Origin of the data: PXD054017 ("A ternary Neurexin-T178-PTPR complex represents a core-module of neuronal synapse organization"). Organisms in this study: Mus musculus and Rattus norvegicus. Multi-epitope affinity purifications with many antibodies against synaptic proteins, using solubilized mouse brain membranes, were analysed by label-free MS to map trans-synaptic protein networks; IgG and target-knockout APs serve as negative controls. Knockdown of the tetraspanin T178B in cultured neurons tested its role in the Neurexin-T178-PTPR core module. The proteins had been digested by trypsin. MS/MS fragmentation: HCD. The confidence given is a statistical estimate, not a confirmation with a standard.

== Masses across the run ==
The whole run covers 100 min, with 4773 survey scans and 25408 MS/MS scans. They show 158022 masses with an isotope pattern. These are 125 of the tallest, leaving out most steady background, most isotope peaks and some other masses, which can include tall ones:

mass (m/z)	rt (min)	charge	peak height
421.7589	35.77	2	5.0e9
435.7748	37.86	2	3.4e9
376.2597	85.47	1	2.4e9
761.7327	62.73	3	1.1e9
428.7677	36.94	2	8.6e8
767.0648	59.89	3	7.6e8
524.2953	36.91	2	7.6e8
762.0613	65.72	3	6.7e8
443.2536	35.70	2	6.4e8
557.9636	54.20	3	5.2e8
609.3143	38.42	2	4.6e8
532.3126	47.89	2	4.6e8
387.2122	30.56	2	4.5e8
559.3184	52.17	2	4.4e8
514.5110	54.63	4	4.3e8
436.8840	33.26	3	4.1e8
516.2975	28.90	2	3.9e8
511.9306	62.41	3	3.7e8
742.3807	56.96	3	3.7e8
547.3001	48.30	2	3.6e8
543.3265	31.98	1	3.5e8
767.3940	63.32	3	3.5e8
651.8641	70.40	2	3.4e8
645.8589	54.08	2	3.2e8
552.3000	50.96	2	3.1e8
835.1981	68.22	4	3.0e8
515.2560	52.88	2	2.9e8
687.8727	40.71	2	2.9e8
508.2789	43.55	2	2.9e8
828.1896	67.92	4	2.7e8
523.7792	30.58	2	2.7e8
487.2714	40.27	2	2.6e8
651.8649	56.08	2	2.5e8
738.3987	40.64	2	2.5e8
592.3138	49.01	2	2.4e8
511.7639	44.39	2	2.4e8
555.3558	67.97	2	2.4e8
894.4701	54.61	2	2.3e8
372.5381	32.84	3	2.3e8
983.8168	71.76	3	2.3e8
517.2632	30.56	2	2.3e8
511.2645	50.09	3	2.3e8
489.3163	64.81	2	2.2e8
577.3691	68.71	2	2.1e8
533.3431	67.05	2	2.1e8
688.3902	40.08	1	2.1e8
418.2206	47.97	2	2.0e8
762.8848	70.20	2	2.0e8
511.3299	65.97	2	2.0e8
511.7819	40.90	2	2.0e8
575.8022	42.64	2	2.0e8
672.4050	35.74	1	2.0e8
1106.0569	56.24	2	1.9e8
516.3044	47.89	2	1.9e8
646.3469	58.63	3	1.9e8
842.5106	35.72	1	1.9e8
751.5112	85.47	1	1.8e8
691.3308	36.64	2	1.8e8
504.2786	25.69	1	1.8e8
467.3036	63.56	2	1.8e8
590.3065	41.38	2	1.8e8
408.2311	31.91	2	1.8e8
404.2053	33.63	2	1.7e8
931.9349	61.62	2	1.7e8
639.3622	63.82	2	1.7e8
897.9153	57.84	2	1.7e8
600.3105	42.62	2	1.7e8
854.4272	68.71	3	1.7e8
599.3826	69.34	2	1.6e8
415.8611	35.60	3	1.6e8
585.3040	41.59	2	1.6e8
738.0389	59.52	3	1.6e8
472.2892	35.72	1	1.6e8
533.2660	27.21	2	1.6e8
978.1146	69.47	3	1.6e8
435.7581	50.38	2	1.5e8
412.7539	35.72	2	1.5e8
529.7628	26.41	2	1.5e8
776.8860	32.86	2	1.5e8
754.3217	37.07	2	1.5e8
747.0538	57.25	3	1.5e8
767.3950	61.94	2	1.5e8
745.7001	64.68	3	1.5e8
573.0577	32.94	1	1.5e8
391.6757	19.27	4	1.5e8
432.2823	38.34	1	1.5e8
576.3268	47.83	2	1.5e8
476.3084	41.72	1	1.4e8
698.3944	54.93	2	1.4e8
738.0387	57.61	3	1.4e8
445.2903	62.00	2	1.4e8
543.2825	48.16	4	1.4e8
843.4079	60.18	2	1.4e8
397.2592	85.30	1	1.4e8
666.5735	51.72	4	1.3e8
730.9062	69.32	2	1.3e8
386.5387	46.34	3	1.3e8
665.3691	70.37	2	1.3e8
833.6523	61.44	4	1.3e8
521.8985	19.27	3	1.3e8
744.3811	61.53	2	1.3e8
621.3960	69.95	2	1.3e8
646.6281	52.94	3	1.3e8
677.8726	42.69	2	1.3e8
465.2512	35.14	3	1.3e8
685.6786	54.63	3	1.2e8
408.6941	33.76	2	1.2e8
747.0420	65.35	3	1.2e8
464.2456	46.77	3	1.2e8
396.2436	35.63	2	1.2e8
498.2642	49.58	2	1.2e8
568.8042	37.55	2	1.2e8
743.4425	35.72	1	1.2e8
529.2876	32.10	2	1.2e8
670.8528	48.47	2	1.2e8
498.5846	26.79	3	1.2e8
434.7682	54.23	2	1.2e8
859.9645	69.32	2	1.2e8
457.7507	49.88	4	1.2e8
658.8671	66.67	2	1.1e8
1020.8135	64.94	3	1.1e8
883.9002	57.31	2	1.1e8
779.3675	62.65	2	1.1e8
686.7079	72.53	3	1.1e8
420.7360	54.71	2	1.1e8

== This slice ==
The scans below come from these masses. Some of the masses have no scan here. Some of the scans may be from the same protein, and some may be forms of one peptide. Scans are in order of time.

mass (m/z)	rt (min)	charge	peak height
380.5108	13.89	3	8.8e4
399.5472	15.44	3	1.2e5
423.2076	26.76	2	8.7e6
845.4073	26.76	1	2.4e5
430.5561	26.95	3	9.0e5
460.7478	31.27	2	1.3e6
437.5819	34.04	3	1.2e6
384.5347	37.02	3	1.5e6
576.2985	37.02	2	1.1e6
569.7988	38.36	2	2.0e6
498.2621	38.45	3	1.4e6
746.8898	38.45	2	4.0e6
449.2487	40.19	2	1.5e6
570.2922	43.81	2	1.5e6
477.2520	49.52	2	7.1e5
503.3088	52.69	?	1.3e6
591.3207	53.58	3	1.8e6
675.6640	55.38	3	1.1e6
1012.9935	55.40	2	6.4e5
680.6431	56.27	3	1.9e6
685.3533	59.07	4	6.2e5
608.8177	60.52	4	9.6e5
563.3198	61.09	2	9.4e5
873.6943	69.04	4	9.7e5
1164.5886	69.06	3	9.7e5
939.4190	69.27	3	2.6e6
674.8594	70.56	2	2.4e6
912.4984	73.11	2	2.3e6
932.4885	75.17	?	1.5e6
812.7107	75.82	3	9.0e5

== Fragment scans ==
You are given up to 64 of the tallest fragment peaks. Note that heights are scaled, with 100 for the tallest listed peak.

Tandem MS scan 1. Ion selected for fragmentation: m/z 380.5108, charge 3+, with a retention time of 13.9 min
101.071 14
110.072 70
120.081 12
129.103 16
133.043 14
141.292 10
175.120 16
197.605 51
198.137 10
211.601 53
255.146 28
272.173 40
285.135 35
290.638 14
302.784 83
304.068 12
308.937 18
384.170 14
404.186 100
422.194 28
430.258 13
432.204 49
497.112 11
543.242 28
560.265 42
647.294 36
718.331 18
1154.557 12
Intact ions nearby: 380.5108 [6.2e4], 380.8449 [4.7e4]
Marked peaks: b3-18 (404.186); H immonium (110.072); b3^2+ (211.601); y3 (432.204); y4 (560.265); y2 (272.173); y5 (647.294); b2 (285.135); b3 (422.194); y2-17 (255.146); y6 (718.331); y1 (175.120); C(cam) immonium (133.043); b5^2+ (290.638); Q immonium (101.071); F immonium (120.081)
Putative peptide: HFHASQC(cam)PR (99%)
From: Roundabout homolog 1 (Robo1, O55005, Rattus norvegicus)

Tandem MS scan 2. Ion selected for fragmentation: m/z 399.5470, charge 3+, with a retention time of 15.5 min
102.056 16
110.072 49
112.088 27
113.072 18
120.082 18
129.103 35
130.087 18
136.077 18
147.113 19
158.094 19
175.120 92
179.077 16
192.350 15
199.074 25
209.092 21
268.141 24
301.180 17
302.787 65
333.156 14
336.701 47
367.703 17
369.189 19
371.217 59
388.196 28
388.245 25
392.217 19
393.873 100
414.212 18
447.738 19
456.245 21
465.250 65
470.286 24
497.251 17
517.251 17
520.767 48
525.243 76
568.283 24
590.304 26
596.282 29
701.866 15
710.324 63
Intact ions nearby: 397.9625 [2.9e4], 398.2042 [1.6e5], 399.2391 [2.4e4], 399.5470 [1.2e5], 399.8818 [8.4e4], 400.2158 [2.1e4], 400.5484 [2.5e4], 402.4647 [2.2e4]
Marked peaks: precursor-17^3+ (393.873); y1 (175.120); b4 (525.243); y8^2+ (465.250); b6 (710.324); y3-17 (371.217); y6^2+ (336.701); b5 (596.282); R-17 immonium (112.088); y3 (388.245); a5 (568.283); y4-17 (470.286); b2 (268.141); y8-18^2+ (456.245); y1-17 (158.094); a3 (369.189); y7-17^2+ (392.217); REQ internal (414.212); y5^2+ (301.180); a4 (497.251); E immonium (102.056)
Putative peptide: (pyro)-QREQANVGRR (99%)
From: Roundabout homolog 1 (Robo1, O55005, Rattus norvegicus)

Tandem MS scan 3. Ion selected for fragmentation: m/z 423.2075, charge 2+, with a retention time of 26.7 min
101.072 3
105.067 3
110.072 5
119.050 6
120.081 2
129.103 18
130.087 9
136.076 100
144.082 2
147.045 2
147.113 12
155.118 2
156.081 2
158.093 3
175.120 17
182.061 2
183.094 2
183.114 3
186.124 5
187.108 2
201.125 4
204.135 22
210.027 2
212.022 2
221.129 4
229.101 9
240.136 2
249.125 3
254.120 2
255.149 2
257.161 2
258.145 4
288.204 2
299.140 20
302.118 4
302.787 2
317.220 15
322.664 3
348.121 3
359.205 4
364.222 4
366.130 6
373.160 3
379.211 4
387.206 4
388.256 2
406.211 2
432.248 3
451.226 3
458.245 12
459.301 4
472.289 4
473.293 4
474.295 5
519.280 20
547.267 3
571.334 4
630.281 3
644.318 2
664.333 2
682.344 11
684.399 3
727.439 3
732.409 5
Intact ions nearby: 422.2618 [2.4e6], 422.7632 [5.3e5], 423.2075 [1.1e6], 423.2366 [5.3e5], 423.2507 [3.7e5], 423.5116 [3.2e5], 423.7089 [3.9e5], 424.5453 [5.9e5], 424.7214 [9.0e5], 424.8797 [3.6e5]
Marked peaks: Y immonium (136.076); y2 (204.135); y5 (519.280); a2 (299.140); y1-18 (129.103); y3 (317.220); y1 (147.113); y6 (682.344); y1-17 (130.087); YSD internal (366.130); y2-18 (186.124); y4 (432.248); YSD-18 internal (348.121); y2-17 (187.108); y6-18 (664.333)
Putative peptide: YYSDIGK (99%)
From: Plexin-A4 (Plxna4, Q80UG2, Mus musculus)

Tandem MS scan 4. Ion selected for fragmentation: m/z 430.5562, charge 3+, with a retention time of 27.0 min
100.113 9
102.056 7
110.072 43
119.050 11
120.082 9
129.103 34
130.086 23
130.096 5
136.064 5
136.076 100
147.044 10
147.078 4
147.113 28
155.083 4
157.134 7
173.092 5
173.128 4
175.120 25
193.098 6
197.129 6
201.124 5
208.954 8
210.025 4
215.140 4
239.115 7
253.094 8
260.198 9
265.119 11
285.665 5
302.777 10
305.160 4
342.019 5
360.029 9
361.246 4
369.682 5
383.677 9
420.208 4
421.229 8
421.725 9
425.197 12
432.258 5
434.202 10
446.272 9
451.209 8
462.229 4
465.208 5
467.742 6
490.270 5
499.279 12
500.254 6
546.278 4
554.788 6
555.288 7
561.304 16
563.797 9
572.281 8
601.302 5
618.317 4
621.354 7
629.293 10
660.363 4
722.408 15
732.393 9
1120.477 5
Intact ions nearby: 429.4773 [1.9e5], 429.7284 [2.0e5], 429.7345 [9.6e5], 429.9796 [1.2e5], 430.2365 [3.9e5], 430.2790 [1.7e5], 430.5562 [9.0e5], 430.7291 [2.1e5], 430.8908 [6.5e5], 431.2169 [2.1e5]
Marked peaks: Y immonium (136.076); H immonium (110.072); y1-18 (129.103); y1 (147.113); y1-17 (130.086); y8^2+ (499.279); a2 (265.119); y2 (260.198); y9^2+ (563.797); b9^2+ (572.281); DH internal (253.094); HT internal (239.115); E immonium (102.056); y9-17^2+ (555.288); y9-18^2+ (554.788); TL-18 internal (197.129); b7^2+ (465.208); y8-18^2+ (490.270); TL internal (215.140); y3 (361.246)
Putative peptide: YEIRDDHTLK (80%)
From: Roundabout homolog 1 (Robo1, O55005, Rattus norvegicus), if the peptide is right

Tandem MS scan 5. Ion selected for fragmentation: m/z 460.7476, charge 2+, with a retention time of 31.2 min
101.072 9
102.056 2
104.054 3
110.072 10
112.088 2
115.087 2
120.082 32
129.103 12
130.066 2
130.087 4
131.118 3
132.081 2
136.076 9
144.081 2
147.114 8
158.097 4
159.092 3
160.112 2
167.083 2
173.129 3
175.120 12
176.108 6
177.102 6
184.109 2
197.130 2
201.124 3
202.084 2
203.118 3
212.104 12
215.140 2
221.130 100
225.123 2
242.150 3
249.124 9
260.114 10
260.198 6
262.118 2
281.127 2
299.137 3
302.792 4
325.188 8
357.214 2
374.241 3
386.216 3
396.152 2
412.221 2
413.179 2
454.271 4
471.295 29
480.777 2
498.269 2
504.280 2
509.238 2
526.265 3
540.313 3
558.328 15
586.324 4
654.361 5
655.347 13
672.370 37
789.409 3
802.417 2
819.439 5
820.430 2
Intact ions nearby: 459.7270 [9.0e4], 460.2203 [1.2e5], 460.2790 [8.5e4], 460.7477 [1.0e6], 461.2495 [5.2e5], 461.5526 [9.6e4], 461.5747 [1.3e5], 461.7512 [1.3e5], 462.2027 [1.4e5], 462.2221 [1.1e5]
Marked peaks: a2 (221.130); y6 (672.370); F immonium (120.082); y4 (471.295); y5 (558.328); y6-17 (655.347); y1-18 (129.103); PN internal (212.104); b2 (249.124); y1 (147.114); PNL internal (325.188); y2 (260.198); y7 (819.439); y6-18 (654.361); y1-17 (130.087); y4-17 (454.271); y3 (374.241); y5-18 (540.313); NSP internal (299.137); SPNL internal (412.221); FN internal (262.118); NSPN internal (413.179); NSP-18 internal (281.127); y7-17 (802.417); y3-17 (357.214); NS internal (202.084); PN-28 internal (184.109)
Putative peptide: TFNSPNLK (99%)
From: Roundabout homolog 1 (Robo1, O55005, Rattus norvegicus)

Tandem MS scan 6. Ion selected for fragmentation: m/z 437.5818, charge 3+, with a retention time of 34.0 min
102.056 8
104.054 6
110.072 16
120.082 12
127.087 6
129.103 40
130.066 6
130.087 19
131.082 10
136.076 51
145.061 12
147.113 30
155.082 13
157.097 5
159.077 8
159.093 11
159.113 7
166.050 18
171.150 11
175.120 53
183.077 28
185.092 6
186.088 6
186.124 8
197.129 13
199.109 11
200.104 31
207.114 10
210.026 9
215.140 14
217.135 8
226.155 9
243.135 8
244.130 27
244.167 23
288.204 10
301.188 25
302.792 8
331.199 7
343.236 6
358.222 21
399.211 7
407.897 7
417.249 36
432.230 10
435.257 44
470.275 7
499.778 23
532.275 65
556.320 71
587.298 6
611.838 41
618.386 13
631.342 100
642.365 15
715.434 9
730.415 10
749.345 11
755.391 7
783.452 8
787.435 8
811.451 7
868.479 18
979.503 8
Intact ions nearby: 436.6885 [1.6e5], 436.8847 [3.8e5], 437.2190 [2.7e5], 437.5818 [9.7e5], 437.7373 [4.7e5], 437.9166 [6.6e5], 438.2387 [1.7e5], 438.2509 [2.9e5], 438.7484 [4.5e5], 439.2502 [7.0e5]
Marked peaks: y10^2+ (556.320); y8^2+ (435.257); y11-17^2+ (611.838); y1-18 (129.103); b2 (200.104); y1 (147.113); b2-17 (183.077); y3 (301.188); y9^2+ (499.778); y2 (244.167); y1-17 (130.087); y6 (642.365); y4 (432.230); y2-18 (226.155); E immonium (102.056); LEAR internal (470.275); PIMG internal (399.211); M immonium (104.054)
Putative peptide: AQLEARPIMGPK (99%)
From: Roundabout homolog 1 (Robo1, O55005, Rattus norvegicus)
Probable co-eluting peptide: SGVVDLER, 2+, precursor 437.74. Ions: b2 (145.061); y1 (175.120); b3 (244.130); y3 (417.249); y4 (532.275); y5 (631.342); y6 (730.415); y7 (787.435)

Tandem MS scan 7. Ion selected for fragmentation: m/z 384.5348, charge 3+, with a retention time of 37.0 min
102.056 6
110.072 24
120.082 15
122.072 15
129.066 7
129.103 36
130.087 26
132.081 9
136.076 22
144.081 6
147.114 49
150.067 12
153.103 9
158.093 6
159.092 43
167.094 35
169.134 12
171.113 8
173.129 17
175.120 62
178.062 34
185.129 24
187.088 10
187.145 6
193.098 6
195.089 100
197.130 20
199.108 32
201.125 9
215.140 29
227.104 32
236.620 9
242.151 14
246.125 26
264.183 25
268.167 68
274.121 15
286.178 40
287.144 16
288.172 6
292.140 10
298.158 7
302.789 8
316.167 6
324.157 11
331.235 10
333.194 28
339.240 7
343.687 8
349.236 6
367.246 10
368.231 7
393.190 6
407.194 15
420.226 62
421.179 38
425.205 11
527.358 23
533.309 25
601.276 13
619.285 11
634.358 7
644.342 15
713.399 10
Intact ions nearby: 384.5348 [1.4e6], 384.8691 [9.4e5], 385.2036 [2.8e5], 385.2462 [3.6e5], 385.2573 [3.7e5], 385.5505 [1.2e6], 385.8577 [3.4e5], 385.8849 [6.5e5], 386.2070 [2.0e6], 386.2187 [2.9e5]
Marked peaks: b2 (195.089); y3 (420.226); y1 (147.114); W immonium (159.092); y1-18 (129.103); a2 (167.094); y2 (333.194); y1-17 (130.087); y4 (533.309); H immonium (110.072); b6-18 (601.276); PEP internal (324.157); PEPT internal (425.205); b6 (619.285); y6-18 (713.399); b3 (292.140); y5 (634.358); y2-17 (316.167); E immonium (102.056)
Putative peptide: GHPEPTISWK (99%)
From: Roundabout homolog 1 (Robo1, O55005, Rattus norvegicus)

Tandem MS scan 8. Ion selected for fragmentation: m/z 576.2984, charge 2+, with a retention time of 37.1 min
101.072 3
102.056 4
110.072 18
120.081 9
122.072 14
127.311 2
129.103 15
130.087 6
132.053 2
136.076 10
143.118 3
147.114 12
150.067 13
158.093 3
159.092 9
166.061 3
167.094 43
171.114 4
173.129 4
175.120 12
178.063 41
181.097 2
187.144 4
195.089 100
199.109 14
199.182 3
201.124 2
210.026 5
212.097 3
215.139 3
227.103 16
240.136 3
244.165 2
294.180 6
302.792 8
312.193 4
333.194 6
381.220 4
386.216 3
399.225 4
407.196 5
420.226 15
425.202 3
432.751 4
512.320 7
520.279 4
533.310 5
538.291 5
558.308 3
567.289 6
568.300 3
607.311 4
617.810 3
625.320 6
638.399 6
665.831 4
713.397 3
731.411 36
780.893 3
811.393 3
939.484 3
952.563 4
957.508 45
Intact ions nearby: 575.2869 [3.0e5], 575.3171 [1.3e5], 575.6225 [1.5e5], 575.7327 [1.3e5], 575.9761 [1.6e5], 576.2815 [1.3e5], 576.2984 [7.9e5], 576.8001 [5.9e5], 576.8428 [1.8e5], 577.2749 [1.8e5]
The same neutral mass as scan 7, in a different charge state and at about the same time. Recurring here: scan 7's b2, y1, y2, y3 and y4.
Marked peaks: b2 (195.089); y8 (957.508); a2 (167.094); y6 (731.411); H immonium (110.072); PE internal (227.103); y1-18 (129.103); y3 (420.226); PT internal (199.109); y1 (147.114); W immonium (159.092); PEPTIS internal (625.320); y1-17 (130.087); y2 (333.194); PTI-18 internal (294.180); precursor-18^2+ (567.289); PEPTI internal (538.291); y4 (533.310); PTIS internal (399.225); IS-28 internal (173.129); E immonium (102.056); PT-28 internal (171.114); PTI internal (312.193); TI-28 internal (187.144); y6-18 (713.397); PEPT internal (425.202); TI internal (215.139); IS internal (201.124); PT-18 internal (181.097)
Putative peptide: GHPEPTISWK (99%)
From: Roundabout homolog 1 (Robo1, O55005, Rattus norvegicus)

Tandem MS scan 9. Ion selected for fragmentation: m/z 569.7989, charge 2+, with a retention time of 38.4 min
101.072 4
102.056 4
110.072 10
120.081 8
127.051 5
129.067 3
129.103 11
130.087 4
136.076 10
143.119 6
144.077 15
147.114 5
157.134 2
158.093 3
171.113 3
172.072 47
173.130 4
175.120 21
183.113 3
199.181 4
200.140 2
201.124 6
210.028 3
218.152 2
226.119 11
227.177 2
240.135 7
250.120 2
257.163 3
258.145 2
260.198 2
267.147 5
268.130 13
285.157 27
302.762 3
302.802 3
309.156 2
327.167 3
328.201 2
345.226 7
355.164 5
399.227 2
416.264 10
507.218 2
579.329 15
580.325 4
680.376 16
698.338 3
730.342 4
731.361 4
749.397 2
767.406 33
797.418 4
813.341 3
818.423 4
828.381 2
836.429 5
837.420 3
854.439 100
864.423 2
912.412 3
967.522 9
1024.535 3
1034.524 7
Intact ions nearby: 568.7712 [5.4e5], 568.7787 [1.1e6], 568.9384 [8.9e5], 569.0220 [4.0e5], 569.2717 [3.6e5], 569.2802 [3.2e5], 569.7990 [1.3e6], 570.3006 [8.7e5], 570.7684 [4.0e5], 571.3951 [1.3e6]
Marked peaks: y8 (854.439); b2 (172.072); y7 (767.406); b3 (285.157); y1 (175.120); y6 (680.376); y5 (579.329); a2 (144.077); b3-17 (268.130); y4 (416.264); Y immonium (136.076); y9 (967.522); y3 (345.226); GLS-18 internal (240.135); GL-28 internal (143.119); LS internal (201.124); y8-18 (836.429); b3-18 (267.147); b4-17 (355.164); AG-28 internal (101.072); LS-28 internal (173.130); GL internal (171.113); AG internal (129.067); y1-17 (158.093); y8-17 (837.420); a3 (257.163); LS-18 internal (183.113); y7-18 (749.397); GLS internal (258.145); y3-17 (328.201)
Putative peptide: NGLSSTYAGIR (99%)
From: Roundabout homolog 1 (Robo1, O55005, Rattus norvegicus)

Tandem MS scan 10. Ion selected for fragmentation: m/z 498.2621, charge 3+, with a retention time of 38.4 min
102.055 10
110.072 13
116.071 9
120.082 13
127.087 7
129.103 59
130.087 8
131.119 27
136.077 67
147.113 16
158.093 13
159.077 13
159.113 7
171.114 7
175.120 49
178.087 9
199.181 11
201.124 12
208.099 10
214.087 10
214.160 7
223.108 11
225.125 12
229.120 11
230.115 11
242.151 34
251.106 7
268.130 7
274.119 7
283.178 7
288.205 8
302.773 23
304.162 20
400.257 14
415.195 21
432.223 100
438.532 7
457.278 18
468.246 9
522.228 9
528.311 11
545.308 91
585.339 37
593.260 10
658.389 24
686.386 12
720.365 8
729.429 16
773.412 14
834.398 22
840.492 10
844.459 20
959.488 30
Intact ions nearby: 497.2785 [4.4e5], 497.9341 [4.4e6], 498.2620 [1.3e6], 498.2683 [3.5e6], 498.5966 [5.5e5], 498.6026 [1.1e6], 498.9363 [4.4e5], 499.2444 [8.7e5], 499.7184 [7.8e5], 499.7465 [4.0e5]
Marked peaks: Y immonium (136.077); y1-18 (129.103); y7 (585.339); y10 (844.459); y5 (457.278); y1 (147.113); y4 (400.257); y9 (773.412); y8 (686.386); a2 (223.108); y6 (528.311); AAS internal (230.115); E immonium (102.055); y1-17 (130.087); b7 (720.365); b2 (251.106)
Putative peptide: YSVEVAASTGAGPGVK (99%)
From: Roundabout homolog 1 (Robo1, O55005, Rattus norvegicus)
Probable co-eluting peptide: LQYKDDALIQER, 3+, precursor 497.93. Ions: y1 (175.120); b2 (242.151); y2 (304.162); y3 (432.223); y4 (545.308); y5 (658.389); y6 (729.429); b7 (834.398); y8 (959.488)

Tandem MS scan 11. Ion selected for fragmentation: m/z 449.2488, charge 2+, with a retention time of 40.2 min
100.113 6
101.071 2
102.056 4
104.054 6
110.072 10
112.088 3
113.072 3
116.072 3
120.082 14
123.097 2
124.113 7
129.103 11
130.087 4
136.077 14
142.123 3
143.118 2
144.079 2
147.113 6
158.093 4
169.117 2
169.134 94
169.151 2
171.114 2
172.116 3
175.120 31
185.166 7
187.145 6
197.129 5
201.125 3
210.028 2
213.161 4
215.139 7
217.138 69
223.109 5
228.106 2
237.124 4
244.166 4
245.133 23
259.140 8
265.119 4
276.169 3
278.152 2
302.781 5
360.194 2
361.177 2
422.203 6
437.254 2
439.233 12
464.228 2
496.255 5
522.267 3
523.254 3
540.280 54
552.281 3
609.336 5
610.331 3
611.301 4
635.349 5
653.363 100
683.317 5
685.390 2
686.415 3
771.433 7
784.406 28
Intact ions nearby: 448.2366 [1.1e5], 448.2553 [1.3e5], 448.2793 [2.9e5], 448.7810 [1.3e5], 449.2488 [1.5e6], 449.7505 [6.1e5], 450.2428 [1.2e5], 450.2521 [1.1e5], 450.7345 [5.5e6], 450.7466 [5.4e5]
Marked peaks: y5 (653.363); a2 (217.138); y4 (540.280); y1 (175.120); y6 (784.406); b2 (245.133); Y immonium (136.077); y3 (439.233); y2-17 (259.140); IT internal (215.139); M immonium (104.054); IT-28 internal (187.145); y3-17 (422.203); IT-18 internal (197.129); y5-18 (635.349); TY-28 internal (237.124); y1-17 (158.093); TY internal (265.119); y2 (276.169); y4-18 (522.267); R-17 immonium (112.088); y4-17 (523.254)
Putative peptide: LMITYTR (99%)
From: Roundabout homolog 1 (Robo1, O55005, Rattus norvegicus)

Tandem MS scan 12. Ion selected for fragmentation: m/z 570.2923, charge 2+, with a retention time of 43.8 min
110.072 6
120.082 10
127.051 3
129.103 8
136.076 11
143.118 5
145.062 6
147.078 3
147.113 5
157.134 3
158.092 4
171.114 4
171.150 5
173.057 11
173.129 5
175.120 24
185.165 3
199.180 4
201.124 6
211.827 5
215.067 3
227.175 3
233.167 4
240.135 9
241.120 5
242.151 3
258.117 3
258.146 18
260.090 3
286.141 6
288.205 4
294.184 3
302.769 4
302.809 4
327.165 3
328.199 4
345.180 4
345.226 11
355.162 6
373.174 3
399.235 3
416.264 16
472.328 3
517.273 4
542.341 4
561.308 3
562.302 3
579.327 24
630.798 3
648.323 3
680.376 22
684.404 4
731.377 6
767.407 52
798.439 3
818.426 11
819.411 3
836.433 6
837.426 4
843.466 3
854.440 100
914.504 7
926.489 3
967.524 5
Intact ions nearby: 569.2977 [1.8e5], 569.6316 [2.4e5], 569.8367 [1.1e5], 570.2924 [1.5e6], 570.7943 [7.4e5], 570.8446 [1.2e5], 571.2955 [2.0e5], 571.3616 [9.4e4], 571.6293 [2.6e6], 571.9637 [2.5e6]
Against scan 9, this peptide measures about 0.99 Da heavier. The peaks in common include scan 9's y1, y3, y4, y5, y6, y7, y8 and y9. Moved by the same mass: that scan's b2 to 173.057, b3 to 286.141.
Marked peaks: y8 (854.440); y7 (767.407); y5 (579.327); y1 (175.120); y6 (680.376); a3 (258.146); y4 (416.264); Y immonium (136.076); y3 (345.226); b2 (173.057); b3 (286.141); b4-18 (355.162); y8-18 (836.433); a2 (145.062); LS internal (201.124); GL-28 internal (143.118); y9 (967.524); LS-28 internal (173.129); y1-17 (158.092); a4 (345.180); y2 (288.205); y3-17 (328.199); GL internal (171.114); y5-17 (562.302); AGI internal (242.151); b4 (373.174); y4-17 (399.235)
Putative peptide: N(deam)GLSSTYAGIR (98%)
From: Roundabout homolog 1 (Robo1, O55005, Rattus norvegicus)

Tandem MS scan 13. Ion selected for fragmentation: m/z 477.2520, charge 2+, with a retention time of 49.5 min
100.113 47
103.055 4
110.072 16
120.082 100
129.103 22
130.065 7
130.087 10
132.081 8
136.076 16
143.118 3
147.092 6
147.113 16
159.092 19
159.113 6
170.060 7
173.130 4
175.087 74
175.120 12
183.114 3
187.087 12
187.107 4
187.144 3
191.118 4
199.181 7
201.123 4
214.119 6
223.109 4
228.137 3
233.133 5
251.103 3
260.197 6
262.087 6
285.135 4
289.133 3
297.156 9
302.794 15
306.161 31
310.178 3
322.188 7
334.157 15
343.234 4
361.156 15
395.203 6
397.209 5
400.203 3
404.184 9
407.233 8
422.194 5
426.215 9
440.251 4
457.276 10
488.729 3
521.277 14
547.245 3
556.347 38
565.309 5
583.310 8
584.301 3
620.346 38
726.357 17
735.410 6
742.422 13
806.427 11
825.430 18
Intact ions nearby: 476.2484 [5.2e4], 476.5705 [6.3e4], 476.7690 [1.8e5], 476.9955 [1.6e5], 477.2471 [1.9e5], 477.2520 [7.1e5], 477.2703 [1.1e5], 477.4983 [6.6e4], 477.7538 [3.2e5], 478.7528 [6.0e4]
Marked peaks: F immonium (120.082); y5 (620.346); y5-64 (556.347); a2 (306.161); y1-18 (129.103); W immonium (159.092); y1 (147.113); VNM(ox) internal (361.156); b2 (334.157); y4 (521.277); y6-64 (742.422); y6 (806.427); y4-64 (457.276); y1-17 (130.087); y3 (407.233); y6-17^2+ (395.203); y2 (260.197); y3-64 (343.234); WVN internal (400.203)
Putative peptide: FWVNM(ox)IK (99%)
From: Plexin-A4 (Plxna4, Q80UG2, Mus musculus)

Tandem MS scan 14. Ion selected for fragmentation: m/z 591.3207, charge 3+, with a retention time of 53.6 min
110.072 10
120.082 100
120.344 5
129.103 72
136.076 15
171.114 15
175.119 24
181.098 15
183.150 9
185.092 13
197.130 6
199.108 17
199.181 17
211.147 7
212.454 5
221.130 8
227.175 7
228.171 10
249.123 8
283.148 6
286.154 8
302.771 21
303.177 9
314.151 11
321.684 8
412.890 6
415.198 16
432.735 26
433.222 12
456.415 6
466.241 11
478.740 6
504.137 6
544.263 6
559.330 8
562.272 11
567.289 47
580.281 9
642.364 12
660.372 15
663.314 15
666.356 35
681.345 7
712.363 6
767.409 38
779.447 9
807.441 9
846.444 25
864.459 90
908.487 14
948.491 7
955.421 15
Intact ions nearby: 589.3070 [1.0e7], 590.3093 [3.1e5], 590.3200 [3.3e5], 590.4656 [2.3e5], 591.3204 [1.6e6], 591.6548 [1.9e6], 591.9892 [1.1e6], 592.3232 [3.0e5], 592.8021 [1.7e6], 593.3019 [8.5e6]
Marked peaks: F immonium (120.082); y7 (864.459); y4 (567.289); y6 (767.409); y5 (666.356); y7^2+ (432.735); y7-18 (846.444); y1 (175.119); TP internal (199.108); Y immonium (136.076); TP-18 internal (181.098); b6 (660.372); TP-28 internal (171.114); b8 (908.487); PS internal (185.092); b6-18 (642.364); y3 (466.241); b2 (228.171); PSFTF internal (580.281); a7 (779.447); y2 (303.177); b7 (807.441); b6-18^2+ (321.684); FT-28 internal (221.130); FT internal (249.123); b5 (559.330); y2-17 (286.154); b2-17 (211.147); VP internal (197.130)
Putative peptide: KVPSFTFTPTVTYQR (99%)
From: Roundabout homolog 1 (Robo1, O55005, Rattus norvegicus)

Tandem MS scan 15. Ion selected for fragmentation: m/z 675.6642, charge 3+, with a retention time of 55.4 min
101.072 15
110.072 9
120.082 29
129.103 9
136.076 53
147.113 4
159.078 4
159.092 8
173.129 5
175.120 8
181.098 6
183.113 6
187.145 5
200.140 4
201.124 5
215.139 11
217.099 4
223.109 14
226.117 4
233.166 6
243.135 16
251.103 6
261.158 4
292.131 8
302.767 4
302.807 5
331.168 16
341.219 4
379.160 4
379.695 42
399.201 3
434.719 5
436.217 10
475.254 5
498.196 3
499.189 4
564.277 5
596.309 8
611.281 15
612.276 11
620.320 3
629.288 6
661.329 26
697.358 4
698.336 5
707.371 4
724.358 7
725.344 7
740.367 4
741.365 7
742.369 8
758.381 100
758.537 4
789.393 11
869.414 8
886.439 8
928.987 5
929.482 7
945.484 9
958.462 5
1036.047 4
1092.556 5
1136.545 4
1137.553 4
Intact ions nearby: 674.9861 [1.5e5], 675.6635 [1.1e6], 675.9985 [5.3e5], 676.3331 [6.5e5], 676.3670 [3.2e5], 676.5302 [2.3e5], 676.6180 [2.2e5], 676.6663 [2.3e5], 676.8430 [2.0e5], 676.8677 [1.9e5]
Marked peaks: y7 (758.381); Y immonium (136.076); y7^2+ (379.695); F immonium (120.082); y6 (661.329); y6^2+ (331.168); b6-18 (611.281); Q immonium (101.072); SY-28 internal (223.109); y4 (436.217); y1 (175.120); YQ internal (292.131); b7 (742.369); y8 (886.439); y8-17 (869.414); b7-18 (724.358); b7-17 (725.344); SY internal (251.103); LF-28 internal (233.166); b6 (629.288); y8-18^2+ (434.719); b9-18 (958.462); y5 (564.277); SYQ internal (379.160); y7-18 (740.367); a2 (159.078); y10 M+1 (1137.553); y10 (1136.545); LF internal (261.158); NLL internal (341.219); b5-18 (498.196)
Putative peptide: EGSQNLLFSYQPPQSSSR (99%)
From: Roundabout homolog 1 (Robo1, O55005, Rattus norvegicus)

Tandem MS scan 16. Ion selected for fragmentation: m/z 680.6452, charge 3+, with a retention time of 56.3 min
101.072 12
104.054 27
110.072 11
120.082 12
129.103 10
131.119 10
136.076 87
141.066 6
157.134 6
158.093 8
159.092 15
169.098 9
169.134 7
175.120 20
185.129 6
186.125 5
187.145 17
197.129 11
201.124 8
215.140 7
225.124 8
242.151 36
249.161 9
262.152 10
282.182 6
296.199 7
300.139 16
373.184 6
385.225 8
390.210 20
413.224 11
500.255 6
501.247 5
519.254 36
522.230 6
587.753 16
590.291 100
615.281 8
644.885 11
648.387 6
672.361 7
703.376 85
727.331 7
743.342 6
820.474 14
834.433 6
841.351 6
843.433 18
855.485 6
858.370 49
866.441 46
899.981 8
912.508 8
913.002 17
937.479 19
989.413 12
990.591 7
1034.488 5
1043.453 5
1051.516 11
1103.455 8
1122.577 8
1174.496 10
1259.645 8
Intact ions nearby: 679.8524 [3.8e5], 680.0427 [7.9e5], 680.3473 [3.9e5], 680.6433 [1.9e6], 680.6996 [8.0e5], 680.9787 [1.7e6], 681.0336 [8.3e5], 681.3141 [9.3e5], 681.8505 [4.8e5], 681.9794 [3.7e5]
Marked peaks: y5 (590.291); Y immonium (136.076); y6 (703.376); b8 (858.370); y7 (866.441); y4 (519.254); M immonium (104.054); y1 (175.120); y3 (390.210); y8 (937.479); b3 (300.139); b9 (989.413); Q immonium (101.072); b4 (413.224); y9 (1051.516); b11 (1174.496); y2 (262.152); PA internal (169.098); IS internal (201.124); a4 (385.225); y1-17 (158.093); b6 (615.281); b10 (1103.455); b8-17 (841.351); AI-28 internal (157.134); b7 (743.342); AI internal (185.129); PAI internal (282.182); y3-17 (373.184); b5 (500.255); y9-17 (1034.488); y4-18 (501.247)
Putative peptide: MPAISDQDMNAYLAEQSR (99%)
From: Plexin-A4 (Plxna4, Q80UG2, Mus musculus)

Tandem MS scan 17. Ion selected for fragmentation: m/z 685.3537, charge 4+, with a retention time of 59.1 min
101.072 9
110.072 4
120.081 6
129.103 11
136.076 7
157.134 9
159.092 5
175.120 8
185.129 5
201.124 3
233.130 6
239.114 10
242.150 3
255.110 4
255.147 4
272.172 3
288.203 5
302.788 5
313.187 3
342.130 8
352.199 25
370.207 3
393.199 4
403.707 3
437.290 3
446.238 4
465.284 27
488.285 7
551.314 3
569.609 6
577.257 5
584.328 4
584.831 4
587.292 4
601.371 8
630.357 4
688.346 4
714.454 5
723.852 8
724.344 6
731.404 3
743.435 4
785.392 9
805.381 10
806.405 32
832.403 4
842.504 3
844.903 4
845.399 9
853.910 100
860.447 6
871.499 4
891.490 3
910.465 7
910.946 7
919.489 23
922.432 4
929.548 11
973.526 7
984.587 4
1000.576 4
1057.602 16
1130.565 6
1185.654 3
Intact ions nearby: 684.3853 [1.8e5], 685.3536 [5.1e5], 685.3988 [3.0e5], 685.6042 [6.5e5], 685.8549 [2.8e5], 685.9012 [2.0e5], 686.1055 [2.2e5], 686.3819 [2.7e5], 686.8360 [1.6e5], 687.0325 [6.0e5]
Marked peaks: y14^2+ (853.910); b7 (806.405); b4 (465.284); b3 (352.199); b8 (919.489); b2 (239.114); y13^2+ (805.381); y7 (785.392); y14-17^2+ (845.399); y12^2+ (723.852); y1 (175.120); PED internal (342.130); Y immonium (136.076); y14^3+ (569.609); F immonium (120.081); y10 (1130.565); PYC(cam)R internal (577.257); y5 (587.292); H immonium (110.072); y7^2+ (393.199); y6 (688.346); y2-17 (255.147); y14-18^2+ (844.903); y2 (272.172); b7^2+ (403.707); a4 (437.290)
Putative peptide: THLIPEDILPYC(cam)RPTFPTSNNPR (99%)
From: Roundabout homolog 1 (Robo1, O55005, Rattus norvegicus)
Probable co-eluting peptide: ALQGASQIIAEIR, 2+, precursor 685.40. Ions: b2 (185.129); y2 (288.203); b3 (313.187); b4 (370.207); y4 (488.285); y5 (601.371); y6 (714.454); y8 (929.548); y9 (1000.576); y10 (1057.602)

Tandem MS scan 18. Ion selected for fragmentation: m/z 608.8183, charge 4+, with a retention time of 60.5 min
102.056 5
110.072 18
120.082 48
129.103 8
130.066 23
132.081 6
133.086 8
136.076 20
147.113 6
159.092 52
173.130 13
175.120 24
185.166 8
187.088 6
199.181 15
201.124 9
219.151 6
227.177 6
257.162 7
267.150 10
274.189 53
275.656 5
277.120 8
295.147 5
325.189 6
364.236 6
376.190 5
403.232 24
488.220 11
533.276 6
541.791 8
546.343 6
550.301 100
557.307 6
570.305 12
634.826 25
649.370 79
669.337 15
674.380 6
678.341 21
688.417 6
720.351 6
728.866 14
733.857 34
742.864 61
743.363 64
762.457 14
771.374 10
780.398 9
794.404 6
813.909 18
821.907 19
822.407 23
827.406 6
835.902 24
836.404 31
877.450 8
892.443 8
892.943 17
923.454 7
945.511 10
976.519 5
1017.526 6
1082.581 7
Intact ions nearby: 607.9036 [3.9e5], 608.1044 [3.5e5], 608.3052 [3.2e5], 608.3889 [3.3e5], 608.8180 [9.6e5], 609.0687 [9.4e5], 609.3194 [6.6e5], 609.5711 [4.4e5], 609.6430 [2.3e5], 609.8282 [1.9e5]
Marked peaks: y4 (550.301); y5 (649.370); b14^2+ M+1 (743.363); b14^2+ (742.864); y2 (274.189); W immonium (159.092); F immonium (120.082); b14-18^2+ (733.857); b15^2+ M+1 (836.404); b12^2+ (634.826); y3 (403.232); b15^2+ (835.902); y1 (175.120); b13^2+ (678.341); Y immonium (136.076); H immonium (110.072); a2 (199.181); b13-18^2+ (669.337); y6 (762.457); b11^2+ (570.305); b9 (945.511); b10^2+ (541.791); FE internal (277.120); b16^2+ (892.443); b10 (1082.581); y2-17 (257.162); b2 (227.177); y5^2+ (325.189); y4-17 (533.276); b4 (546.343); VFE internal (376.190); y4^2+ (275.656); E immonium (102.056)
Putative peptide: ILYRPSGASHGESEWLVFEVR (99%)
From: Roundabout homolog 1 (Robo1, O55005, Rattus norvegicus)

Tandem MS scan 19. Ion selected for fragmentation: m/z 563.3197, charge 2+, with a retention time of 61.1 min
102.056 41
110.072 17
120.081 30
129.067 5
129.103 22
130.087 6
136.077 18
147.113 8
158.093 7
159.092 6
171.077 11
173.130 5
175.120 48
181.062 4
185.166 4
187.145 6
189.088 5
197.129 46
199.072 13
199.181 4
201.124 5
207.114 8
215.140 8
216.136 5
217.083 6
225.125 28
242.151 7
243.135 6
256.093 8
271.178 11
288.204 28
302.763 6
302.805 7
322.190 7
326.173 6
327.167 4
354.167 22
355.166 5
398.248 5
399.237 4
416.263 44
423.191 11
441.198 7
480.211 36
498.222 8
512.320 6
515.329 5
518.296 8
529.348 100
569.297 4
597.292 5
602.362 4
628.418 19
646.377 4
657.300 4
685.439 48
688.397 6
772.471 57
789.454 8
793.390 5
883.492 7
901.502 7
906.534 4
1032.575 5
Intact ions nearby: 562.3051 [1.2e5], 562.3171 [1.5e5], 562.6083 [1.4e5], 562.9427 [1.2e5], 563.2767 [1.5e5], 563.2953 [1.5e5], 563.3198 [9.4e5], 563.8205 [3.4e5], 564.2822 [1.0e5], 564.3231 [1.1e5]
Marked peaks: y4 (529.348); y7 (772.471); y1 (175.120); y6 (685.439); a2 (197.129); y3 (416.263); E immonium (102.056); b5-18 (480.211); b2 (225.125); y2 (288.204); b3 (354.167); y5 (628.418); ES-18 internal (199.072); b4-18 (423.191); y2-17 (271.178); b5 (498.222); b2-18 (207.114); LE-28 internal (215.140); LQ internal (242.151); b4 (441.198); y1-17 (158.093); a3 (326.173); ES internal (217.083); y4-17 (512.320); LE internal (243.135); b6 (597.292); ES-28 internal (189.088); a6 (569.297); y3-17 (399.237)
Putative peptide: (pyro)-QLESGVLQIR (99%)
From: Roundabout homolog 1 (Robo1, O55005, Rattus norvegicus)

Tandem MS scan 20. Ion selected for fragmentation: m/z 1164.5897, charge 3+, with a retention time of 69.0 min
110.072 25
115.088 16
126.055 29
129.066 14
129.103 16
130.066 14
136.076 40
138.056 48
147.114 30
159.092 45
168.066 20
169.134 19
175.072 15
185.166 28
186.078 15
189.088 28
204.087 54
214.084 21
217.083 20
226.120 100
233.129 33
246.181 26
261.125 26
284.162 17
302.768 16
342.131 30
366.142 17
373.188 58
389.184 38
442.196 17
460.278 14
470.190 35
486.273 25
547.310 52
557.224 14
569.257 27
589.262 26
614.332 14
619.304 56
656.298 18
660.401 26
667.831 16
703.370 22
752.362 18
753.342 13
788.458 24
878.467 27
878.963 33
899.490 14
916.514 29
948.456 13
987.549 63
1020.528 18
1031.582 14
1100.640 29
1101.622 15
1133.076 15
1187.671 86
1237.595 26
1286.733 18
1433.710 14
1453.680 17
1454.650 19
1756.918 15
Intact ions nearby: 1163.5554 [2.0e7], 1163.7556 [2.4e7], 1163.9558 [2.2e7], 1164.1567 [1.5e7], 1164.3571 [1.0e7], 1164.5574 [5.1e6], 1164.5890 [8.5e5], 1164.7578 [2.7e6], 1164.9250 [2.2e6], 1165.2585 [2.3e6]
Marked peaks: y11 (1187.671); y9 (987.549); PQF internal (373.188); y5 (547.310); PEDQ internal (470.190); y16^2+ M+1 (878.963); y1 (147.114); PED internal (342.131); y8 (916.514); y10 (1100.640); a2 (189.088); PEDQV internal (569.257); y16^2+ (878.467); b5 (589.262); y2 (246.181); y6 (660.401); H immonium (110.072); PQFI internal (486.273); y7 (788.458); b2 (217.083); y12 (1286.733); b4 (442.196); PVS internal (284.162); b13 (1453.680); y1-18 (129.103); PQFIQ internal (614.332); y8-17 (899.490); y4 (460.278)
Putative peptide: SEPQFIQLDSHGNPVSPEDQVSLAQQISDVVK (99%)
From: Roundabout homolog 1 (Robo1, O55005, Rattus norvegicus)

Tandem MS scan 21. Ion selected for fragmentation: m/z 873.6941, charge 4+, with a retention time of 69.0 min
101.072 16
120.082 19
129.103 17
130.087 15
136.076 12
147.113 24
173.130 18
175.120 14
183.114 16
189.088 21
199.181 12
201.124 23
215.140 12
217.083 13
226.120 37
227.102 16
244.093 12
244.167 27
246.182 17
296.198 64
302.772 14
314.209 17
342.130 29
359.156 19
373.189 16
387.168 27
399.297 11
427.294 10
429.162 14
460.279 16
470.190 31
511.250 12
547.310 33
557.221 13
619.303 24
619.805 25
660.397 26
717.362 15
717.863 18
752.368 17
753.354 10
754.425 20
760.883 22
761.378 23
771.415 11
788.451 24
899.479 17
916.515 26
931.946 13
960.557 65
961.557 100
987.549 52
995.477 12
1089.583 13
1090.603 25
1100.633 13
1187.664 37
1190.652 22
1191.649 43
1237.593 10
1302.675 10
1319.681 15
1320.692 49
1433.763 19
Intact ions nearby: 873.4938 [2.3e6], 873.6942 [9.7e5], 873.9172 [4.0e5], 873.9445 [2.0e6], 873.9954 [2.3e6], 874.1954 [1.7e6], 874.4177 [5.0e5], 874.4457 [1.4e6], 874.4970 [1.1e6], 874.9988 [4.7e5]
The same neutral mass as scan 20, at another charge and at about the same time. Shared peaks include that scan's y4, y5, y6, y7, y8, y9, y10 and y11.
Marked peaks: y9 (987.549); y11 (1187.664); y5 (547.310); PEDQ internal (470.190); PED internal (342.130); y8 (916.515); y6 (660.397); y1 (147.113); y7 (788.451); a2 (189.088); F immonium (120.082); y3^2+ (173.130); y8-17 (899.479); y2 (246.182); y1-18 (129.103); PQF internal (373.189); y4 (460.279); Q immonium (101.072); y1-17 (130.087); SPED internal (429.162); b2 (217.083); y10 (1100.633)
Putative peptide: SEPQFIQLDSHGNPVSPEDQVSLAQQISDVVK (90%)
From: Roundabout homolog 1 (Robo1, O55005, Rattus norvegicus)

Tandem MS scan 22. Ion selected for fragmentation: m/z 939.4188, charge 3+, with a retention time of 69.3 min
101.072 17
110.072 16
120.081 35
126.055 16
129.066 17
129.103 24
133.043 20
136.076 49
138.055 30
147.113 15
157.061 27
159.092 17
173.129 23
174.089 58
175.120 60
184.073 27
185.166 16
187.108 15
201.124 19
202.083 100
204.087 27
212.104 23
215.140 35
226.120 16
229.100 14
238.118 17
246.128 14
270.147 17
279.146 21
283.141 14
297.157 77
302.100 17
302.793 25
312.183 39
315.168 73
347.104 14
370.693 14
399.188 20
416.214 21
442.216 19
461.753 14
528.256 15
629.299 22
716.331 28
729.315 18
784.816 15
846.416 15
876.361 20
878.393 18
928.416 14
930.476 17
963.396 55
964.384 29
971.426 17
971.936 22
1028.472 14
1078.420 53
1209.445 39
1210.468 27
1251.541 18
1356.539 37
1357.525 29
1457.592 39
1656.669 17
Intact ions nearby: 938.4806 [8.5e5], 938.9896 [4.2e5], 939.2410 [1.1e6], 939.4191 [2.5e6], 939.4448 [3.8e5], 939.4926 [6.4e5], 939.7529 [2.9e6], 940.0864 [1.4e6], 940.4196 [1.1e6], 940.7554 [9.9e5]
Marked peaks: b2 (202.083); b3-18 (297.157); b3 (315.168); y1 (175.120); a2 (174.089); y8 (963.396); y9 (1078.420); y12 (1457.592); y10 (1209.445); y2 (312.183); y11 (1356.539); F immonium (120.081); IT internal (215.140); y6 (716.331); b2-18 (184.073); SI-28 internal (173.129); y5 (629.299); y17^2+ M+1 (971.936); b4 (416.214); C(cam) immonium (133.043); b4-17 (399.188); y7 (876.361); SI internal (201.124); y22^2+ (1251.541); Q immonium (101.072); y14 (1656.669); y17^2+ (971.426); H immonium (110.072); SV internal (187.108); y13-17^2+ (784.816); y4 (528.256); DAC(cam) internal (347.104)
Putative peptide: NSITDAC(cam)LSVVAQTFMDSC(cam)STSEHR (99%)
From: Plexin-A4 (Plxna4, Q80UG2, Mus musculus) (or a close relative)

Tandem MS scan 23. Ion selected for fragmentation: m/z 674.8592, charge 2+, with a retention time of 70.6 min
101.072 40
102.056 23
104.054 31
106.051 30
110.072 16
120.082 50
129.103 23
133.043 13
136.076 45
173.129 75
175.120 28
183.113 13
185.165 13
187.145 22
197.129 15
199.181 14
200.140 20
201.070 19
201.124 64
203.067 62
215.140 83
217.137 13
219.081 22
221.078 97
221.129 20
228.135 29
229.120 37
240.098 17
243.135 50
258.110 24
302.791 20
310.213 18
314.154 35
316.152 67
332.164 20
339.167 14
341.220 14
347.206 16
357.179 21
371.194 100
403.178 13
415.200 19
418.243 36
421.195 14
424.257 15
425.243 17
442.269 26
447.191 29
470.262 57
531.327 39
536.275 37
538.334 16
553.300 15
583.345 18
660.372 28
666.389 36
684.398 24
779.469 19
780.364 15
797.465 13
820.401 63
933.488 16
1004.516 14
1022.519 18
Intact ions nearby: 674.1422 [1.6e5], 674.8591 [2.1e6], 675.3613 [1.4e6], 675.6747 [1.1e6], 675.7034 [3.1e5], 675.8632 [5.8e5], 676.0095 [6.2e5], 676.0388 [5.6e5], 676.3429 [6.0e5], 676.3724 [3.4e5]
Marked peaks: b3 (371.194); y2 (221.078); a2 (215.140); y3-18 (316.152); y2-18 (203.067); b4 (470.262); b2 (243.135); Q immonium (101.072); b6-18 (666.389); LMS-18 internal (314.154); M immonium (104.054); y1 (106.051); MSLD internal (447.191); a4 (442.269); b6 (684.398); E immonium (102.056); EQV internal (357.179); LMS internal (332.164); b7-18 (779.469); b5 (583.345); EQV-18 internal (339.167); QVI internal (341.220); y4 (421.195)
Putative peptide: LEQVITLMSLDS (99%)
From: Plexin-A4 (Plxna4, Q80UG2, Mus musculus)
Probable co-eluting peptide: VATLEQSYEALC(cam)ELAATR, 3+, precursor 675.68. Ions: y1 (175.120); y3 (347.206); y4 (418.243); y5 (531.327); y6 (660.372); y7 (820.401); y8 (933.488)

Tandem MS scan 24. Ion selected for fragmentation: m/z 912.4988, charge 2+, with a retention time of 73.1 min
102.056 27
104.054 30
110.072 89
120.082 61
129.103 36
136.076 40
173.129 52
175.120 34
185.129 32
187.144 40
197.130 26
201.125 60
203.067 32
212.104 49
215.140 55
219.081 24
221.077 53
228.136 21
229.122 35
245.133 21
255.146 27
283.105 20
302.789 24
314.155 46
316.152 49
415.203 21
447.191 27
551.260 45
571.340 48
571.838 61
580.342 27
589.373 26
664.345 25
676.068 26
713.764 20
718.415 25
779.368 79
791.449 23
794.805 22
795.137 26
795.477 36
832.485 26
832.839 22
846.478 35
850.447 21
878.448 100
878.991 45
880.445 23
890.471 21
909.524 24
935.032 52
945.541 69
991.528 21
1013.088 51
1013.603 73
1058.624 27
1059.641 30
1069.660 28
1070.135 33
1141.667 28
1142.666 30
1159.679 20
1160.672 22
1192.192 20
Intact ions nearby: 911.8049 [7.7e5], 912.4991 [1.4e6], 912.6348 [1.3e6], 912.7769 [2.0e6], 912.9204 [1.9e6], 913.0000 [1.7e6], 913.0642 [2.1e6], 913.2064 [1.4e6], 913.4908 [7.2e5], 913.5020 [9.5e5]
Relative to scan 23, the neutral mass is about 475.28 Da heavier. Recurring here: that scan's y2. Moved by the same mass: that scan's b2 to 718.415 (b6 here), b3 to 846.478 (b7 here), b4 to 945.541 (b8 here), b5 to 1058.624 (b9 here), b6 to 1159.679 (b10 here).
Marked peaks: b8 (945.541); b10-18^2+ M+1 (571.838); y2 (221.077); y3-18 (316.152); b10-18^2+ (571.340); Y immonium (136.076); b7 (846.478); y2-18 (203.067); b2 (185.129); b10-17 (1142.666); M immonium (104.054); b10-18 (1141.667); MSLD internal (447.191); b9 (1058.624); E immonium (102.056); b10^2+ (580.342); b5 (589.373); b6 (718.415); b10 (1159.679)
Putative peptide: LAYKLEQVITLMSLDS (99%)
From: Plexin-A4 (Plxna4, Q80UG2, Mus musculus)

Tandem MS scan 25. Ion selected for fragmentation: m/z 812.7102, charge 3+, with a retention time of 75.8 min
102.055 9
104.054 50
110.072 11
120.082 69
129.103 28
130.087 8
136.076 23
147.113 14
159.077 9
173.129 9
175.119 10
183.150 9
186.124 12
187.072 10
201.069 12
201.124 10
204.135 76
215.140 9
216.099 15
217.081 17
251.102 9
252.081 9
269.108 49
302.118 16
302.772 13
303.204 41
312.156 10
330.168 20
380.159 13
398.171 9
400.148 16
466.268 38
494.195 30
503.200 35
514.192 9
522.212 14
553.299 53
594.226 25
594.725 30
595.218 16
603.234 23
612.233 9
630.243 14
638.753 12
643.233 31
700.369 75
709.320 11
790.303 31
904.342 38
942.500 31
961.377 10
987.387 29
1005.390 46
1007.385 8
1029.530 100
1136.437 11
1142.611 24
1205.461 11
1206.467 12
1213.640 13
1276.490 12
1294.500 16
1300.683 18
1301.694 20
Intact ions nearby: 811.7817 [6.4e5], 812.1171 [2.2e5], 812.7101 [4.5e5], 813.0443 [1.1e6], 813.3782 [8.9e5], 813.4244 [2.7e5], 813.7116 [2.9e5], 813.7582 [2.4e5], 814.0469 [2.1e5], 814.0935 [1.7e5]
Marked peaks: y9 (1029.530); y2 (204.135); y6 (700.369); F immonium (120.082); y5 (553.299); M immonium (104.054); b2 (269.108); b8 (1005.390); y3 (303.204); y4 (466.268); b7 (904.342); b8^2+ (503.200); y8 (942.500); b5 (643.233); b6 (790.303); b8-18^2+ (494.195); b8-18 (987.387); y1-18 (129.103); y10 (1142.611); Y immonium (136.076); b10-18^2+ (603.234); y12 M+1 (1301.694); LSE internal (330.168); y12 (1300.683); SE internal (217.081); b3 (400.148); b11 (1294.500); NT internal (216.099); y1 (147.113); FSY-18 internal (380.159); y11 (1213.640); b11-18^2+ (638.753); b11-18 (1276.490); b10-18 M+1 (1206.467); y2-18 (186.124); b9 (1136.437); H immonium (110.072); b10-18 (1205.461); LSE-18 internal (312.156); LS internal (201.124); b10^2+ (612.233); FSY internal (398.171); E immonium (102.055); SA internal (159.077); SY internal (251.102); b4 (514.192); LS-28 internal (173.129); y1-17 (130.087)
Putative peptide: MHMNEFNTMSALSEIFSYVGK (99%)
From: Plexin-A4 (Plxna4, Q80UG2, Mus musculus)

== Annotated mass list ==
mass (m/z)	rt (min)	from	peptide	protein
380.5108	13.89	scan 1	HFHASQC(cam)PR	Robo1
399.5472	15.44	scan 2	(pyro)-QREQANVGRR	Robo1
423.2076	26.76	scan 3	YYSDIGK	Plxna4
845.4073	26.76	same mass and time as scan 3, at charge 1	YYSDIGK	Plxna4
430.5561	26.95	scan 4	YEIRDDHTLK (uncertain)	Robo1, if the peptide is right
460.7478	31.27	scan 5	TFNSPNLK	Robo1
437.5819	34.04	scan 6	AQLEARPIMGPK	Robo1
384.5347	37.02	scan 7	GHPEPTISWK	Robo1
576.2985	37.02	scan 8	GHPEPTISWK	Robo1
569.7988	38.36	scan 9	NGLSSTYAGIR	Robo1
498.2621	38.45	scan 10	YSVEVAASTGAGPGVK	Robo1
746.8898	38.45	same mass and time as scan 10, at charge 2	YSVEVAASTGAGPGVK	Robo1
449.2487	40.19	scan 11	LMITYTR	Robo1
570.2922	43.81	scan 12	N(deam)GLSSTYAGIR	Robo1
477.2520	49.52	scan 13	FWVNM(ox)IK	Plxna4
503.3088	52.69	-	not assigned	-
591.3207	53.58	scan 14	KVPSFTFTPTVTYQR	Robo1
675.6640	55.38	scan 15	EGSQNLLFSYQPPQSSSR	Robo1
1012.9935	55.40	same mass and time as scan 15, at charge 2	EGSQNLLFSYQPPQSSSR	Robo1
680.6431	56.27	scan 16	MPAISDQDMNAYLAEQSR	Plxna4
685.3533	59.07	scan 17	THLIPEDILPYC(cam)RPTFPTSNNPR	Robo1
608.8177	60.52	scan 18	ILYRPSGASHGESEWLVFEVR	Robo1
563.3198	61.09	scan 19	(pyro)-QLESGVLQIR	Robo1
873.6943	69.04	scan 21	SEPQFIQLDSHGNPVSPEDQVSLAQQISDVVK	Robo1
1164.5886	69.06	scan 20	SEPQFIQLDSHGNPVSPEDQVSLAQQISDVVK	Robo1
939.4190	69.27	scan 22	NSITDAC(cam)LSVVAQTFMDSC(cam)STSEHR	Plxna4 (or a close relative)
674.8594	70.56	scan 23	LEQVITLMSLDS	Plxna4
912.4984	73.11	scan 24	LAYKLEQVITLMSLDS	Plxna4
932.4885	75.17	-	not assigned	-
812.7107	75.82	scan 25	MHMNEFNTMSALSEIFSYVGK	Plxna4

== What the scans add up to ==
- Scans 1, 2, 5, 6, 7, 8, 9, 10, 11, 12, 14, 15, 17, 18, 19, 20 and 21: 14 peptides of Roundabout homolog 1 (Robo1, O55005, Rattus norvegicus). These scans cover residues 196-205, 225-231, 387-404, 504-513, 709-729, 848-895, 926-951, 1052-1059, 1431-1439, 1499-1510, 1577-1599 and 1616-1625 of its 1651 residues. Scan 4 may belong here too.
- Scans 3, 13, 16, 22, 23, 24 and 25: 7 peptides of Plexin-A4 (Plxna4, Q80UG2, Mus musculus). These scans cover residues 1746-1752, 1763-1787, 1813-1858 and 1878-1893 of its 1893 residues. 1 of the peptides could also come from a close relative.